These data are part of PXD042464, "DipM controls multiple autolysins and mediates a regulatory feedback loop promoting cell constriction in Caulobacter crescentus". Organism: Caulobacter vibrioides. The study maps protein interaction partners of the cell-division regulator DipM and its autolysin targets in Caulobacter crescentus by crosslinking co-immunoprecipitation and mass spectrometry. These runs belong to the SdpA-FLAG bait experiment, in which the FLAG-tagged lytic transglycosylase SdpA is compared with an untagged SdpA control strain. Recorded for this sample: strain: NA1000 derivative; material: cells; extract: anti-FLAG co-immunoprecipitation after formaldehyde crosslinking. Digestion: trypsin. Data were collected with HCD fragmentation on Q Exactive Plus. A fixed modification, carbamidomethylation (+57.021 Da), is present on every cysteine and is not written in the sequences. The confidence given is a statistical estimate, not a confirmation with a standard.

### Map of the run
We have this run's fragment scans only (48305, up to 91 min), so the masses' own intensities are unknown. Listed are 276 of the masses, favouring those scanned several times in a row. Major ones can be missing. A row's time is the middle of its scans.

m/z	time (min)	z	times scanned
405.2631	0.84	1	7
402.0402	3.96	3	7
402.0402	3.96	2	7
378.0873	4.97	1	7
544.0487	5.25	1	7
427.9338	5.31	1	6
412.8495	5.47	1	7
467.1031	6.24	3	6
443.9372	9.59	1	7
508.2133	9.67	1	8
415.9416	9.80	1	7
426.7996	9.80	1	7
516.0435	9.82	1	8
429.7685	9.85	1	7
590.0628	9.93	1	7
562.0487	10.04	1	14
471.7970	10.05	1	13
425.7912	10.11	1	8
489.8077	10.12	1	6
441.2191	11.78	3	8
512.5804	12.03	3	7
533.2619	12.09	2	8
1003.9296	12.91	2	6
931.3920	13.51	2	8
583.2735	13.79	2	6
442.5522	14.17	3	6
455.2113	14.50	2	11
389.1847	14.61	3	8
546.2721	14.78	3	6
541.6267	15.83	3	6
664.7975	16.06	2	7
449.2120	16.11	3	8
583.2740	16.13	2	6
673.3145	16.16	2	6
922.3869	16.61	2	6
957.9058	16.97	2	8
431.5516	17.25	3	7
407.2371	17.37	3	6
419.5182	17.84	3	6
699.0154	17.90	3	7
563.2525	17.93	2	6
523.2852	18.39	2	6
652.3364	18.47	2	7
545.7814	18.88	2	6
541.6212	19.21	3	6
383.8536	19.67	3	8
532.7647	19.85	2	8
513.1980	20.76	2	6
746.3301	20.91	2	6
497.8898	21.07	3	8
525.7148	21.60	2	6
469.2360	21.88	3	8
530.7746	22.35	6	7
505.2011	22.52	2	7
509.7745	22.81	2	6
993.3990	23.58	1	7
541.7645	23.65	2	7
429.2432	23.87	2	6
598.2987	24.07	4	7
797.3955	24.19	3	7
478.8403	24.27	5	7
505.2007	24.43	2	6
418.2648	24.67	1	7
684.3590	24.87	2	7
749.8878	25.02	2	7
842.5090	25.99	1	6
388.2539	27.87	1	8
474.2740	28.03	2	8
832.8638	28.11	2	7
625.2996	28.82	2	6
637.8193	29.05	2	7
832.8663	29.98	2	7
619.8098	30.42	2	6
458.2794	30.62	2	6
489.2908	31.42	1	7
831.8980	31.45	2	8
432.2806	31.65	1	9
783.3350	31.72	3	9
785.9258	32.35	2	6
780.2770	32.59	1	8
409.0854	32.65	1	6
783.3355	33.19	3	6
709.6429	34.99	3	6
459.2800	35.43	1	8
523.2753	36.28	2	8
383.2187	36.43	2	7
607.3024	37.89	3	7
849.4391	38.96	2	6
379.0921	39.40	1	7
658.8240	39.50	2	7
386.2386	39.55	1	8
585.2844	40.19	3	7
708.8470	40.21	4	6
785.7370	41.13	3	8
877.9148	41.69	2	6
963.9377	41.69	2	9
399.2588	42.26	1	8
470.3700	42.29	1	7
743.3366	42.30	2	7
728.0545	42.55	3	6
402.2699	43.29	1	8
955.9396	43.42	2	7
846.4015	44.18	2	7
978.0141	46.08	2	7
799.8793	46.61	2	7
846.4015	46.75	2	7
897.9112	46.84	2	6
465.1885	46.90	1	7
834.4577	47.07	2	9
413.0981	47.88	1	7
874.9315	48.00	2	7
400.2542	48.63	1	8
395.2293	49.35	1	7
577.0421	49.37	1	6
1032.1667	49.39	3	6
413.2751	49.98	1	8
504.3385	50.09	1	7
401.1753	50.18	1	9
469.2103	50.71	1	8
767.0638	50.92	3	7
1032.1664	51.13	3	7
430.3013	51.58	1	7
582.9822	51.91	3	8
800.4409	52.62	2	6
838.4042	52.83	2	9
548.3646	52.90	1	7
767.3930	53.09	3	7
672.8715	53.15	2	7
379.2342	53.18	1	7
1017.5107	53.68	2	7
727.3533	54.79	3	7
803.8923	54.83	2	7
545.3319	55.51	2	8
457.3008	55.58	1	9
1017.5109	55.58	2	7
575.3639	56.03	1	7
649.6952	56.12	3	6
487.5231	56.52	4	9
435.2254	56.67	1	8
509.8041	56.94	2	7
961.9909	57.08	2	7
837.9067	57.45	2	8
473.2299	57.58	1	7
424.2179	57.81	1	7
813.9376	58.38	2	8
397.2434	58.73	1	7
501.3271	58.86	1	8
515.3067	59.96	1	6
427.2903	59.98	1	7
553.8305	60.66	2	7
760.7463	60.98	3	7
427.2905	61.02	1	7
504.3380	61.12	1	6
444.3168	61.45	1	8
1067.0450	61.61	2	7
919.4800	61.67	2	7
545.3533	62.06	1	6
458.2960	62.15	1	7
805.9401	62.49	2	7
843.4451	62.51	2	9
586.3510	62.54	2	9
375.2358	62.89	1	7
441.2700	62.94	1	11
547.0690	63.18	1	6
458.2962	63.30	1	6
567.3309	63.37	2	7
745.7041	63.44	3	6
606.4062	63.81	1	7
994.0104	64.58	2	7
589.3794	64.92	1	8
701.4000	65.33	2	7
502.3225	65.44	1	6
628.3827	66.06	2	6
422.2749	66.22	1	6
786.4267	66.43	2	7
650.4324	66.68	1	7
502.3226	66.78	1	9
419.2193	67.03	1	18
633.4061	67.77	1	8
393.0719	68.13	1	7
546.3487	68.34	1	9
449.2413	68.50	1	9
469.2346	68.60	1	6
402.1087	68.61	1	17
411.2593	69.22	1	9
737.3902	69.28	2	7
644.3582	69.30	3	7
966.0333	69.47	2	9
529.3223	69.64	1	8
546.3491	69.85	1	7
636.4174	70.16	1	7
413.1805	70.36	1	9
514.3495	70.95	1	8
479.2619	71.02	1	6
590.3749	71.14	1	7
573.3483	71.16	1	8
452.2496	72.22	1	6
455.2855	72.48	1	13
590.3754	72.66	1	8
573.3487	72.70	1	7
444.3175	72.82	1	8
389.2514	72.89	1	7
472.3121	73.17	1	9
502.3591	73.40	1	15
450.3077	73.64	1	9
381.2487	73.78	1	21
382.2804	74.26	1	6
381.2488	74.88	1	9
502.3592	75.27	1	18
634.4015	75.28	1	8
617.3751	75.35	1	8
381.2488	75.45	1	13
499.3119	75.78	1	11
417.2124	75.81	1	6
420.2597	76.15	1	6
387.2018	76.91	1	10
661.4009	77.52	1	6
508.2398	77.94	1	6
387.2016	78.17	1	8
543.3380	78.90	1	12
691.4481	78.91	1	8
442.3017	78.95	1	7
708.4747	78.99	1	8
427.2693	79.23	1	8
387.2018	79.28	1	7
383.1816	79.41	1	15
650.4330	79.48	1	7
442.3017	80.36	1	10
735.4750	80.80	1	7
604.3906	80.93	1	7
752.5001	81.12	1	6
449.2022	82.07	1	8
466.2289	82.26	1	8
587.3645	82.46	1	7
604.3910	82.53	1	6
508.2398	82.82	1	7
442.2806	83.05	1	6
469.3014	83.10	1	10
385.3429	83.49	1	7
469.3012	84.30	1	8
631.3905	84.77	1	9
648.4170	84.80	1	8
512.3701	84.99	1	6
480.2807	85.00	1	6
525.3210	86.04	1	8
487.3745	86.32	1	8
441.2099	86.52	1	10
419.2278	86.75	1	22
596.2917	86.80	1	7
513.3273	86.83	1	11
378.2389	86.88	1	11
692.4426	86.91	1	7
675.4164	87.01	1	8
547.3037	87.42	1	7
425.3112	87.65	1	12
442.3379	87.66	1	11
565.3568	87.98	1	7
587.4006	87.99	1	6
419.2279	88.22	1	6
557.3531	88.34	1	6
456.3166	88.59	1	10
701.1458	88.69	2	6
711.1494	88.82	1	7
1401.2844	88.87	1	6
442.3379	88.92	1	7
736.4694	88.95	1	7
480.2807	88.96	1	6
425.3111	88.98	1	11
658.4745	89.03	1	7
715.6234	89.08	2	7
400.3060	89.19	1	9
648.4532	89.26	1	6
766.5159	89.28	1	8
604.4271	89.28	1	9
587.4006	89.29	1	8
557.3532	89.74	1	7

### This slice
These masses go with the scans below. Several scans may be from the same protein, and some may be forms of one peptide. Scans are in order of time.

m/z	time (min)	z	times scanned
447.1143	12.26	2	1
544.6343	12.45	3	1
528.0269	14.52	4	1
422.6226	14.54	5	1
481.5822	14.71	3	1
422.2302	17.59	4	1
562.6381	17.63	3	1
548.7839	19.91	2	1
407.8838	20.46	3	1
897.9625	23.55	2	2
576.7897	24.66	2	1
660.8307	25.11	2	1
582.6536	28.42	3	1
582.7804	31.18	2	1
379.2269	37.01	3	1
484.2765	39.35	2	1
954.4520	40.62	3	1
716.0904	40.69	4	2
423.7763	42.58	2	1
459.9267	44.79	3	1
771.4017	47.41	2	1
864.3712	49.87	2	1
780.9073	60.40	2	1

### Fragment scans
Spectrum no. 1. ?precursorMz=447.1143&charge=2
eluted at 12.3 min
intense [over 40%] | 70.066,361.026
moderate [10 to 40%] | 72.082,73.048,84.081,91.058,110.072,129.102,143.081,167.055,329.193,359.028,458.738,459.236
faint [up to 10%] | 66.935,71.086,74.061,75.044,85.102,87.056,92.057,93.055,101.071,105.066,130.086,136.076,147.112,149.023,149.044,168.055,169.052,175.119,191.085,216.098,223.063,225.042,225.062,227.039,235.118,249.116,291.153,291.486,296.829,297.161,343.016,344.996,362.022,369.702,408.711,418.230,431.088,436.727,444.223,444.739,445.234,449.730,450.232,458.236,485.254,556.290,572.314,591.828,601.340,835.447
Proposed peptide: unidentified

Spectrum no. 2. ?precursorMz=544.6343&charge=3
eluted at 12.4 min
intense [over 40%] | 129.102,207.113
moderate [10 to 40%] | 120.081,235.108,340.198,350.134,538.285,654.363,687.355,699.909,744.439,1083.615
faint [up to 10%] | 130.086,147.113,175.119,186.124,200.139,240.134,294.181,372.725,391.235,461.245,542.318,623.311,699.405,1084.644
Proposed peptide: SFDAKPGGKPAGKPFK
Estimated probability: 90%
Fragment matches:
| m/z | ion |
|---|---|
| 120.081 | imm(F) |
| 129.102 | y1-H2O+ |
| 130.086 | y1-NH3+ |
| 147.113 | y1+ |
| 186.124 | GK internal |
| 200.139 | AK internal |
| 207.113 | a2+ |
| 235.108 | b2+ |
| 294.181 | y2+ |
| 340.198 | KPGG internal |
| 350.134 | b3+ |
| 372.725 | y7++ |
| 391.235 | y3+ |
| 542.318 | y11++ |
| 699.405 | y14++ |
| 744.439 | y7+ |

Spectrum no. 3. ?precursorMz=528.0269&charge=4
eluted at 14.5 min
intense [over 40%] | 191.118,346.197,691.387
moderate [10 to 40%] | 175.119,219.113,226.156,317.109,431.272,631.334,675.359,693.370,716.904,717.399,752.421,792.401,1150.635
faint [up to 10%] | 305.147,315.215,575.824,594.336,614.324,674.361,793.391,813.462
Proposed peptide: AFSDNAAGPKPYAKPYAGKR
Estimated probability: 90%
Fragment matches:
| m/z | ion |
|---|---|
| 175.119 | y1+ |
| 191.118 | a2+ |
| 219.113 | b2+ |
| 226.156 | PK internal |
| 317.109 | SDN internal |
| 346.197 | y6++ |
| 431.272 | y4+ |
| 575.824 | y10++ |
| 594.336 | y5+ |
| 674.361 | y6-NH3+ |
| 691.387 | y6+ |
| 716.904 | y13++ |
| 752.421 | y14++ |
| 1150.635 | y10+ |

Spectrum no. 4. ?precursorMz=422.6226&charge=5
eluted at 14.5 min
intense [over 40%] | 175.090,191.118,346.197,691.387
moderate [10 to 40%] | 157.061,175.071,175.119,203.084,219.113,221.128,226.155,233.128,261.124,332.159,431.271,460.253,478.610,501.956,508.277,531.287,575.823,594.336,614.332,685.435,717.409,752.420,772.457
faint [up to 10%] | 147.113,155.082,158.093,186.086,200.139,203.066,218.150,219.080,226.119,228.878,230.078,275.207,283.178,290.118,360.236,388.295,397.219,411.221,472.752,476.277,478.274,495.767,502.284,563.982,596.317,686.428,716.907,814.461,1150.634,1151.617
Same neutral mass as scan 3, at another charge and at about the same time. The peaks in common include scan 3's y4+, y5+, y6+, y6++, y10+, y10++, y13++ and y14++.
Proposed peptide: AFSDNAAGPKPYAKPYAGKR
Estimated probability: 90%
Fragment matches:
| m/z | ion |
|---|---|
| 155.082 | GP internal |
| 158.093 | y1-NH3+ |
| 175.071 | SD-CO internal |
| 175.119 | y1+ |
| 186.086 | NA internal |
| 191.118 | a2+ |
| 200.139 | AK internal |
| 203.066 | SD internal |
| 219.113 | b2+ |
| 226.119 | AGP internal |
| 226.155 | PK internal |
| 230.078 | DN internal |
| 233.128 | PY-CO internal |
| 261.124 | PY internal |
| 283.178 | GPK internal |
| 332.159 | PYA internal |
| 346.197 | y6++ |
| 360.236 | y3+ |
| 431.271 | y4+ |
| 460.253 | KPYA internal |
| 478.274 | y13+++ |
| 501.956 | y14+++ |
| 575.823 | y10++ |
| 594.336 | y5+ |
| 691.387 | y6+ |
| 716.907 | y13++ |
| 717.409 | y13++ isotope |
| 752.420 | y14++ |
| 1150.634 | y10+ |

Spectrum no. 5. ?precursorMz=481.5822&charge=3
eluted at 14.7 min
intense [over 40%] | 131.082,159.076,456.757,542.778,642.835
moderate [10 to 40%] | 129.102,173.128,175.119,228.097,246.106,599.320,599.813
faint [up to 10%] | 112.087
Proposed peptide: SASLGDERPVAAGGR
Estimated probability: 90%
Fragment matches:
| m/z | ion |
|---|---|
| 112.087 | imm(R-NH3) |
| 131.082 | a2+ |
| 159.076 | b2+ |
| 175.119 | y1+ |
| 228.097 | b3-H2O+ |
| 246.106 | b3+ |
| 456.757 | y9++ |
| 542.778 | y11++ |
| 599.320 | y12++ |
| 642.835 | y13++ |

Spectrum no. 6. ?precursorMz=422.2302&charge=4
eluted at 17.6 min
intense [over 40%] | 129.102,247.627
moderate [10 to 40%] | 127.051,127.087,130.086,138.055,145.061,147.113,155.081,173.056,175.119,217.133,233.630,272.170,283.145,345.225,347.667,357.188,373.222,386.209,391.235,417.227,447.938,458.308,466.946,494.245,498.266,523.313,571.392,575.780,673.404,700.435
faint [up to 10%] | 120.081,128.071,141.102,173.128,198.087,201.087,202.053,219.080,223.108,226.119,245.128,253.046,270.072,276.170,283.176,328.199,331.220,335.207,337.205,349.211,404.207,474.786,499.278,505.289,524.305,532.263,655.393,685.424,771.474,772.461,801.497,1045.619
Proposed peptide: DGDGPAKPFKGPKPFK
Estimated probability: 99%
Fragment matches:
| m/z | ion |
|---|---|
| 120.081 | imm(F) |
| 129.102 | y1-H2O+ |
| 130.086 | y1-NH3+ |
| 145.061 | a2+ |
| 147.113 | y1+ |
| 173.056 | b2+ |
| 226.119 | GPA internal |
| 270.072 | b3-H2O+ |
| 276.170 | y2-H2O+ |
| 283.176 | KGP internal |
| 337.205 | y6++ |
| 349.211 | y9+++ |
| 373.222 | y3-H2O+ |
| 391.235 | y3+ |
| 447.938 | y12+++ |
| 466.946 | y13+++ |
| 474.786 | y8++ |
| 505.289 | y14+++ |
| 523.313 | y9++ |
| 575.780 | b12-NH3++ |
| 655.393 | PFKGPK internal |
| 673.404 | y6+ |
| 801.497 | y7+ |
| 1045.619 | y9+ |
Probable co-eluting peptide: RAEHAELIAVR, charge 3, m/z 422.24; its peaks: y1+ 175.119, y3+ 345.225, b3+ 357.188, y4+ 458.308, b4+ 494.245, y5+ 571.392, y6+ 700.435, y7+ 771.474

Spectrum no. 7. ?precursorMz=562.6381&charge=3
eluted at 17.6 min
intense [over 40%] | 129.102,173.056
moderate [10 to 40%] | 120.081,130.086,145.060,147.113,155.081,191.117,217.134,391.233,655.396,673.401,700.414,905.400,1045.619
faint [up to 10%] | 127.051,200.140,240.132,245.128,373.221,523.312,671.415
Same neutral mass as scan 6, in a different charge state and at about the same time. Shared peaks include scan 6's b2+, y1+, y3+, y6+, y9+ and y9++.
Proposed peptide: DGDGPAKPFKGPKPFK
Estimated probability: 90%
Fragment matches:
| m/z | ion |
|---|---|
| 120.081 | imm(F) |
| 129.102 | y1-H2O+ |
| 130.086 | y1-NH3+ |
| 145.060 | a2+ |
| 147.113 | y1+ |
| 155.081 | GP internal |
| 173.056 | b2+ |
| 200.140 | AK internal |
| 217.134 | PF-CO internal |
| 245.128 | PF internal |
| 373.221 | y3-H2O+ |
| 391.233 | y3+ |
| 523.312 | y9++ |
| 655.396 | PFKGPK internal |
| 673.401 | y6+ |
| 1045.619 | y9+ |

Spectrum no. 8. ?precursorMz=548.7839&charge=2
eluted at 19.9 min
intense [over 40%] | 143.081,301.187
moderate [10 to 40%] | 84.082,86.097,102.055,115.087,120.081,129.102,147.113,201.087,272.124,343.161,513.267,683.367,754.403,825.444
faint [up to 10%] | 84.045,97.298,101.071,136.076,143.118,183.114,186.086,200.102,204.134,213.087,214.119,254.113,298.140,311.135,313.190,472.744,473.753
Proposed peptide: AAEAAGLPDPGK
Estimated probability: 99%
Fragment matches:
| m/z | ion |
|---|---|
| 84.045 | imm(E-H2O) |
| 84.082 | imm(K-NH3) |
| 86.097 | imm(L/I) |
| 102.055 | imm(E) |
| 115.087 | a2+ |
| 129.102 | y1-H2O+ |
| 143.081 | b2+ |
| 147.113 | y1+ |
| 200.102 | AAG internal |
| 201.087 | AE internal |
| 204.134 | y2+ |
| 213.087 | PD internal |
| 254.113 | b3-H2O+ |
| 272.124 | b3+ |
| 301.187 | y3+ |
| 343.161 | b4+ |
| 513.267 | y5+ |
| 683.367 | y7+ |
| 754.403 | y8+ |
| 825.444 | y9+ |

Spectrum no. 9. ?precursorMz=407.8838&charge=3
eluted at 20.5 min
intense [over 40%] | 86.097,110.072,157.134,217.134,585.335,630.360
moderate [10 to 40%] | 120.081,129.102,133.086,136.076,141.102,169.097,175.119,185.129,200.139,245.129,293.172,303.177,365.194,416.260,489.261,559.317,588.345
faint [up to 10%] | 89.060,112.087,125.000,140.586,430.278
Proposed peptide: PFPASHPALER
Estimated probability: 90%
Fragment matches:
| m/z | ion |
|---|---|
| 86.097 | imm(L/I) |
| 110.072 | imm(H) |
| 112.087 | imm(R-NH3) |
| 120.081 | imm(F) |
| 141.102 | PA-CO internal |
| 157.134 | AL-CO internal |
| 169.097 | PA internal |
| 175.119 | y1+ |
| 185.129 | AL internal |
| 217.134 | a2+ |
| 245.129 | b2+ |
| 293.172 | y5++ |
| 489.261 | y9++ |
| 585.335 | y5+ |

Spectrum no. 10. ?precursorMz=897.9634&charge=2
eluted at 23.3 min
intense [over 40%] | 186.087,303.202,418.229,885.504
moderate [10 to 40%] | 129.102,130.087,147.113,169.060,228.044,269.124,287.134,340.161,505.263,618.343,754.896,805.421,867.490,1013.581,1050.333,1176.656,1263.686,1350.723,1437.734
Proposed peptide: unassigned

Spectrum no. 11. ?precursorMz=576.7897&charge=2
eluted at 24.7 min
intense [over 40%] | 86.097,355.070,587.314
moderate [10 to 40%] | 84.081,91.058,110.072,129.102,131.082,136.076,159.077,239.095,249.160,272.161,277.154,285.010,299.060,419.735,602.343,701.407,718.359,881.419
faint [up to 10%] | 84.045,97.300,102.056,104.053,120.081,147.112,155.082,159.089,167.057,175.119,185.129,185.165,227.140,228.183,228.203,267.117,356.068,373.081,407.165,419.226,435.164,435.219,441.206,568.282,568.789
Proposed peptide: SALYMPASNAK
Estimated probability: 99%
Fragment matches:
| m/z | ion |
|---|---|
| 84.081 | imm(K-NH3) |
| 86.097 | imm(L/I) |
| 104.053 | imm(M) |
| 129.102 | y1-H2O+ |
| 131.082 | a2+ |
| 136.076 | imm(Y) |
| 147.112 | y1+ |
| 159.077 | b2+ |
| 185.129 | AL internal |
| 249.160 | LY-CO internal |
| 272.161 | b3+ |
| 277.154 | LY internal |
| 419.226 | y4+ |
| 435.219 | b4+ |
| 441.206 | y8++ |
| 568.282 | precursor-NH3++ |
| 568.789 | precursor-NH3++ isotope |
| 587.314 | y6+ |
| 718.359 | y7+ |
| 881.419 | y8+ |

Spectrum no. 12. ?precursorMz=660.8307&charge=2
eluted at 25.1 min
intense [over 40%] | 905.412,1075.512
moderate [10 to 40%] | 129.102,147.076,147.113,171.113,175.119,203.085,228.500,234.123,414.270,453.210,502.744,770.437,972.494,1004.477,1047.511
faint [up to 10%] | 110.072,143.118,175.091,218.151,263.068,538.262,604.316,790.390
Proposed peptide: RYGGVAADDVAVAG
Estimated probability: 90%
Fragment matches:
| m/z | ion |
|---|---|
| 143.118 | VA-CO internal |
| 147.076 | y2+ |
| 171.113 | VA internal |
| 453.210 | b9++ |
| 502.744 | b10++ |
| 538.262 | b11++ |
| 604.316 | b6+ |
| 790.390 | b8+ |
| 905.412 | b9+ |
| 1004.477 | b10+ |
| 1075.512 | b11+ |

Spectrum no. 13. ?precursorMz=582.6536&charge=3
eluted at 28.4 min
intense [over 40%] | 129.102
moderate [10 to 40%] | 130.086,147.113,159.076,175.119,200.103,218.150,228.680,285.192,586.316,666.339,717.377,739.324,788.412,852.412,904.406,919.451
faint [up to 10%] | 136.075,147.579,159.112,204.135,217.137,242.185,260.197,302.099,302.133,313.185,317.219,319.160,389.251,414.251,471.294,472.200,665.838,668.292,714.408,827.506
Proposed peptide: TGLKADKLMAADDVVAK
Estimated probability: 99%
Fragment matches:
| m/z | ion |
|---|---|
| 129.102 | y1-H2O+ |
| 130.086 | y1-NH3+ |
| 147.113 | y1+ |
| 159.076 | b2+ |
| 159.112 | y3++ |
| 218.150 | y2+ |
| 242.185 | LK internal |
| 302.099 | ADD internal |
| 317.219 | y3+ |
| 414.251 | b8++ |
| 471.294 | b5+ |
| 586.316 | b6+ |
| 665.838 | b13++ |
| 666.339 | b13++ isotope |
| 714.408 | b7+ |
| 717.377 | y7+ |
| 788.412 | y8+ |
| 827.506 | b8+ |
| 919.451 | y9+ |
Probable co-eluting peptide: AGAILADAYDGK, charge 2, m/z 582.80; its peaks: b3+ 200.103, y2+ 204.135, b4+ 313.185, y3+ 319.160, y6+ 668.292, y7+ 739.324, y8+ 852.412

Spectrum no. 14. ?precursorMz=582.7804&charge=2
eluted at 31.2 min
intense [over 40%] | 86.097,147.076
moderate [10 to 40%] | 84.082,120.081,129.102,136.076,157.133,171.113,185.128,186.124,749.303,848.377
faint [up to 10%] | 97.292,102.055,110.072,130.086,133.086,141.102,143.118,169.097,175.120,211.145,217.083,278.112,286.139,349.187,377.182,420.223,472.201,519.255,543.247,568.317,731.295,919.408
Compared with scan 12, this peptide measures about 156.10 Da lighter. Shared peaks include that scan's y2+. Shifted by that mass: that scan's b9+ to 749.303 (b8+ here), b10+ to 848.377 (b9+ here), b11+ to 919.408 (b10+ here).
Proposed peptide: YGGVAADDVAVAG
Estimated probability: 99%
Fragment matches:
| m/z | ion |
|---|---|
| 136.076 | imm(Y) |
| 143.118 | VA-CO internal |
| 147.076 | y2+ |
| 171.113 | VA internal |
| 278.112 | b3+ |
| 286.139 | DVA internal |
| 349.187 | a4+ |
| 377.182 | b4+ |
| 519.255 | b6+ |
| 731.295 | b8-H2O+ |
| 749.303 | b8+ |
| 848.377 | b9+ |
| 919.408 | b10+ |

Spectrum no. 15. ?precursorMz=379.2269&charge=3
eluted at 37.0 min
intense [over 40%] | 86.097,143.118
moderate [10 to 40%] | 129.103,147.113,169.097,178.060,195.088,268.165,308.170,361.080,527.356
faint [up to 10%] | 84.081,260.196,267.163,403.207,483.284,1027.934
Proposed peptide: GIGHLMPAVIK
Estimated probability: 90%
Fragment matches:
| m/z | ion |
|---|---|
| 84.081 | imm(K-NH3) |
| 86.097 | imm(L/I) |
| 129.103 | y1-H2O+ |
| 143.118 | a2+ |
| 147.113 | y1+ |
| 169.097 | PA internal |
| 195.088 | GH internal |
| 260.196 | y2+ |
| 268.165 | PAV internal |
| 308.170 | IGH internal |
| 483.284 | y9++ |
| 527.356 | y5+ |

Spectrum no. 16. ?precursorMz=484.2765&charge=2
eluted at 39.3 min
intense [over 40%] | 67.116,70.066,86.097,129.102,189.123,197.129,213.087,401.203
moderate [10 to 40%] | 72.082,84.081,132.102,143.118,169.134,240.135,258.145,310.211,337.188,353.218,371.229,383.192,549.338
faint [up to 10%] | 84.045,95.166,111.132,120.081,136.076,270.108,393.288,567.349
Proposed peptide: EKPVLPDGL
Estimated probability: 99%
Fragment matches:
| m/z | ion |
|---|---|
| 70.066 | imm(P) |
| 72.082 | imm(V) |
| 84.045 | imm(E-H2O) |
| 84.081 | imm(K-NH3) |
| 86.097 | imm(L/I) |
| 132.102 | y1+ |
| 169.134 | PV-CO internal |
| 189.123 | y2+ |
| 197.129 | PV internal |
| 213.087 | PD internal |
| 240.135 | b2-H2O+ |
| 258.145 | b2+ |
| 270.108 | PDG internal |
| 310.211 | PVL internal |
| 337.188 | b3-H2O+ |
| 383.192 | y4-H2O+ |
| 401.203 | y4+ |
| 549.338 | b5-H2O+ |
| 567.349 | b5+ |

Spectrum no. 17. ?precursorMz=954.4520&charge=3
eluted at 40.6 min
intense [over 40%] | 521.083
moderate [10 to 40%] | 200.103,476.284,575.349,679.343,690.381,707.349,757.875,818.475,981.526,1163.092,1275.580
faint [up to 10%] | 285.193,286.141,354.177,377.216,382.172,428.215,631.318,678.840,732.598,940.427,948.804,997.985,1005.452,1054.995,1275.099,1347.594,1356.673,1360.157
Proposed peptide: AAGLDYYNHNLDTGPDYYKDVVTTR
Estimated probability: 99%
Fragment matches:
| m/z | ion |
|---|---|
| 200.103 | b3+ |
| 286.141 | GLD internal |
| 377.216 | y3+ |
| 428.215 | b5+ |
| 476.284 | y4+ |
| 575.349 | y5+ |
| 678.840 | y11++ |
| 679.343 | y11++ isotope |
| 690.381 | y6+ |
| 707.349 | y12++ |
| 757.875 | y13++ |
| 818.475 | y7+ |
| 981.526 | y8+ |
| 1005.452 | b9+ |
| 1275.099 | y21++ |
| 1347.594 | b12+ |
| 1356.673 | y11+ |
| 1360.157 | y23++ |

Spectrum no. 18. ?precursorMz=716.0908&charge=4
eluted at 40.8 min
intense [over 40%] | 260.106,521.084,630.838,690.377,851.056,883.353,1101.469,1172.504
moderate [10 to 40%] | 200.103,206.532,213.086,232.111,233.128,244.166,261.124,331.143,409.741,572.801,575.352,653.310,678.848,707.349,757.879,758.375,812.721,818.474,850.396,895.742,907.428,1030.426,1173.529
Same neutral mass as scan 17, at another charge and at about the same time. The peaks in common include scan 17's b3+, y5+, y6+, y7+, y11++, y12++ and y13++.
Proposed peptide: AAGLDYYNHNLDTGPDYYKDVVTTR
Estimated probability: 90%
Fragment matches:
| m/z | ion |
|---|---|
| 200.103 | b3+ |
| 409.741 | y7++ |
| 572.801 | y9++ |
| 575.352 | y5+ |
| 678.848 | y11++ |
| 690.377 | y6+ |
| 707.349 | y12++ |
| 757.879 | y13++ |
| 758.375 | y13++ isotope |
| 818.474 | y7+ |
| 850.396 | y21+++ |
| 1101.469 | b10-H2O+ |

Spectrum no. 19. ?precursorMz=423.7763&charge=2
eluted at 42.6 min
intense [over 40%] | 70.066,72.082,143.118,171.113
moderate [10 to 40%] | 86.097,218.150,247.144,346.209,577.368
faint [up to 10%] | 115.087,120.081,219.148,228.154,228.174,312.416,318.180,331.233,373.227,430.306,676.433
Proposed peptide: AVVFVLAK
Estimated probability: 99%
Fragment matches:
| m/z | ion |
|---|---|
| 72.082 | imm(V) |
| 86.097 | imm(L/I) |
| 120.081 | imm(F) |
| 143.118 | a2+ |
| 171.113 | b2+ |
| 218.150 | y2+ |
| 219.148 | VF-CO internal |
| 247.144 | VF internal |
| 331.233 | y3+ |
| 430.306 | y4+ |
| 577.368 | y5+ |
| 676.433 | y6+ |

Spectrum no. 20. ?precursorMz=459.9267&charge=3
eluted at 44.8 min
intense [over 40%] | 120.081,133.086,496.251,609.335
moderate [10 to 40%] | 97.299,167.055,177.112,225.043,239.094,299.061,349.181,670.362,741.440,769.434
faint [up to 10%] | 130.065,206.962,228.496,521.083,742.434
Proposed peptide: ARPPTFVLFSSR
Estimated probability: 90%
Fragment matches:
| m/z | ion |
|---|---|
| 120.081 | imm(F) |
| 349.181 | y3+ |
| 496.251 | y4+ |
| 609.335 | y5+ |
| 670.362 | b6+ |
| 741.440 | a7+ |
| 769.434 | b7+ |

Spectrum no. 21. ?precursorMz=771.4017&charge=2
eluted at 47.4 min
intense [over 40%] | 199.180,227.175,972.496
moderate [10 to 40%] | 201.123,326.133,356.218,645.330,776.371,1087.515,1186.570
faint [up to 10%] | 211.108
Proposed peptide: LLEVDPVMAAEQAR
Estimated probability: 90%
Fragment matches:
| m/z | ion |
|---|---|
| 199.180 | a2+ |
| 227.175 | b2+ |
| 356.218 | b3+ |
| 645.330 | y6+ |
| 776.371 | y7+ |
| 972.496 | y9+ |
| 1087.515 | y10+ |

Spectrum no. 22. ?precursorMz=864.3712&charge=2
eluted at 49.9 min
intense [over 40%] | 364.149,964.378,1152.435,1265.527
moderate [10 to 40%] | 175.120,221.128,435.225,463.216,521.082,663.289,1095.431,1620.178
Proposed peptide: TFDVLGMGEDGMGGGER
Estimated probability: 90%
Fragment matches:
| m/z | ion |
|---|---|
| 175.120 | y1+ |
| 221.128 | a2+ |
| 364.149 | b3+ |
| 435.225 | a4+ |
| 463.216 | b4+ |
| 663.289 | y7+ |
| 964.378 | y10+ |
| 1095.431 | y11+ |
| 1152.435 | y12+ |
| 1265.527 | y13+ |

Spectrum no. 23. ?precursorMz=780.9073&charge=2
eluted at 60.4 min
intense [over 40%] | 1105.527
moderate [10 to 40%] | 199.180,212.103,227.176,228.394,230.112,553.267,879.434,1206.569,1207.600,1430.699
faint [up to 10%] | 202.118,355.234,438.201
Proposed peptide: LLQTPEFLEWER
Estimated probability: 90%
Fragment matches:
| m/z | ion |
|---|---|
| 199.180 | a2+ |
| 202.118 | QT-CO internal |
| 212.103 | QT-H2O internal |
| 227.176 | b2+ |
| 230.112 | QT internal |
| 355.234 | b3+ |
| 553.267 | y8++ |
| 879.434 | y6+ |
| 1105.527 | y8+ |
| 1206.569 | y9+ |
| 1430.699 | y11-NH3+ |

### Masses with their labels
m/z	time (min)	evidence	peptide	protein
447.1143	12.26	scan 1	unlabelled	-
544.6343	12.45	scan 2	SFDAKPGGKPAGKPFK	DEAD-box RNA helicase-like protein (A0A0H3C896)
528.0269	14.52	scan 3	AFSDNAAGPKPYAKPYAGKR	DEAD-box RNA helicase-like protein (A0A0H3C896)
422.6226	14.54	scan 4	AFSDNAAGPKPYAKPYAGKR	DEAD-box RNA helicase-like protein (A0A0H3C896)
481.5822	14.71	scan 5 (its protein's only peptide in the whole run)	SASLGDERPVAAGGR	ATP phosphoribosyltransferase regulatory subunit (A0A0H3CDV1) (rests on one peptide)
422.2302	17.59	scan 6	DGDGPAKPFKGPKPFK	DEAD-box RNA helicase-like protein (A0A0H3C896)
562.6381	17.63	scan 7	DGDGPAKPFKGPKPFK	DEAD-box RNA helicase-like protein (A0A0H3C896)
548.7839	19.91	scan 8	AAEAAGLPDPGK	der
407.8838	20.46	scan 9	PFPASHPALER	DEAD-box RNA helicase-like protein (A0A0H3C896)
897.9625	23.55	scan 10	unlabelled	-
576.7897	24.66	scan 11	SALYMPASNAK	Citrate lyase beta chain/citryl-CoA lyase subunit (A0A0H3CCF9)
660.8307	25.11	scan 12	RYGGVAADDVAVAG	uppS
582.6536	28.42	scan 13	TGLKADKLMAADDVVAK	bioB
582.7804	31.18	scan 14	YGGVAADDVAVAG	uppS
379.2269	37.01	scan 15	GIGHLMPAVIK	der
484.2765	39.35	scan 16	EKPVLPDGL	Chemotaxis motB protein (A0A0H3C8L1)
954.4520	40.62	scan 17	AAGLDYYNHNLDTGPDYYKDVVTTR	bioB
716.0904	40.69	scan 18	AAGLDYYNHNLDTGPDYYKDVVTTR	bioB
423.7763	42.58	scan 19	AVVFVLAK	der
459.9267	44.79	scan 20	ARPPTFVLFSSR	der
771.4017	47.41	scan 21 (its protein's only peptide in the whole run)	LLEVDPVMAAEQAR	Tetratricopeptide repeat family protein (A0A0H3CBU7) (rests on one peptide)
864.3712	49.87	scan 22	TFDVLGMGEDGMGGGER	Amelogenin/CpxP-related protein (A0A0H3J1T3)
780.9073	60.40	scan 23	LLQTPEFLEWER	Glutathione S-transferase (A0A0H3CA44)

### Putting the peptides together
- Scans 2, 3, 4, 6, 7 and 9: 4 peptides of DEAD-box RNA helicase-like protein (CCNA_01546, A0A0H3C896). These scans cover residues 2-12, 686-721 and 724-739 of its 741 residues.
- Scans 8, 15, 19 and 20: 4 peptides of GTPase Der (der, A0A0H3CA55). These scans cover residues 291-298, 338-348, 393-404 and 489-500 of its 588 residues.
- Scans 12 and 14: 2 peptides of Isoprenyl transferase (uppS, Q9A707). These scans cover residues 246-259 of its 259 residues.
- Scans 13, 17 and 18: 2 peptides of Biotin synthase (bioB, B8H640). These scans cover residues 73-89 and 149-173 of its 341 residues.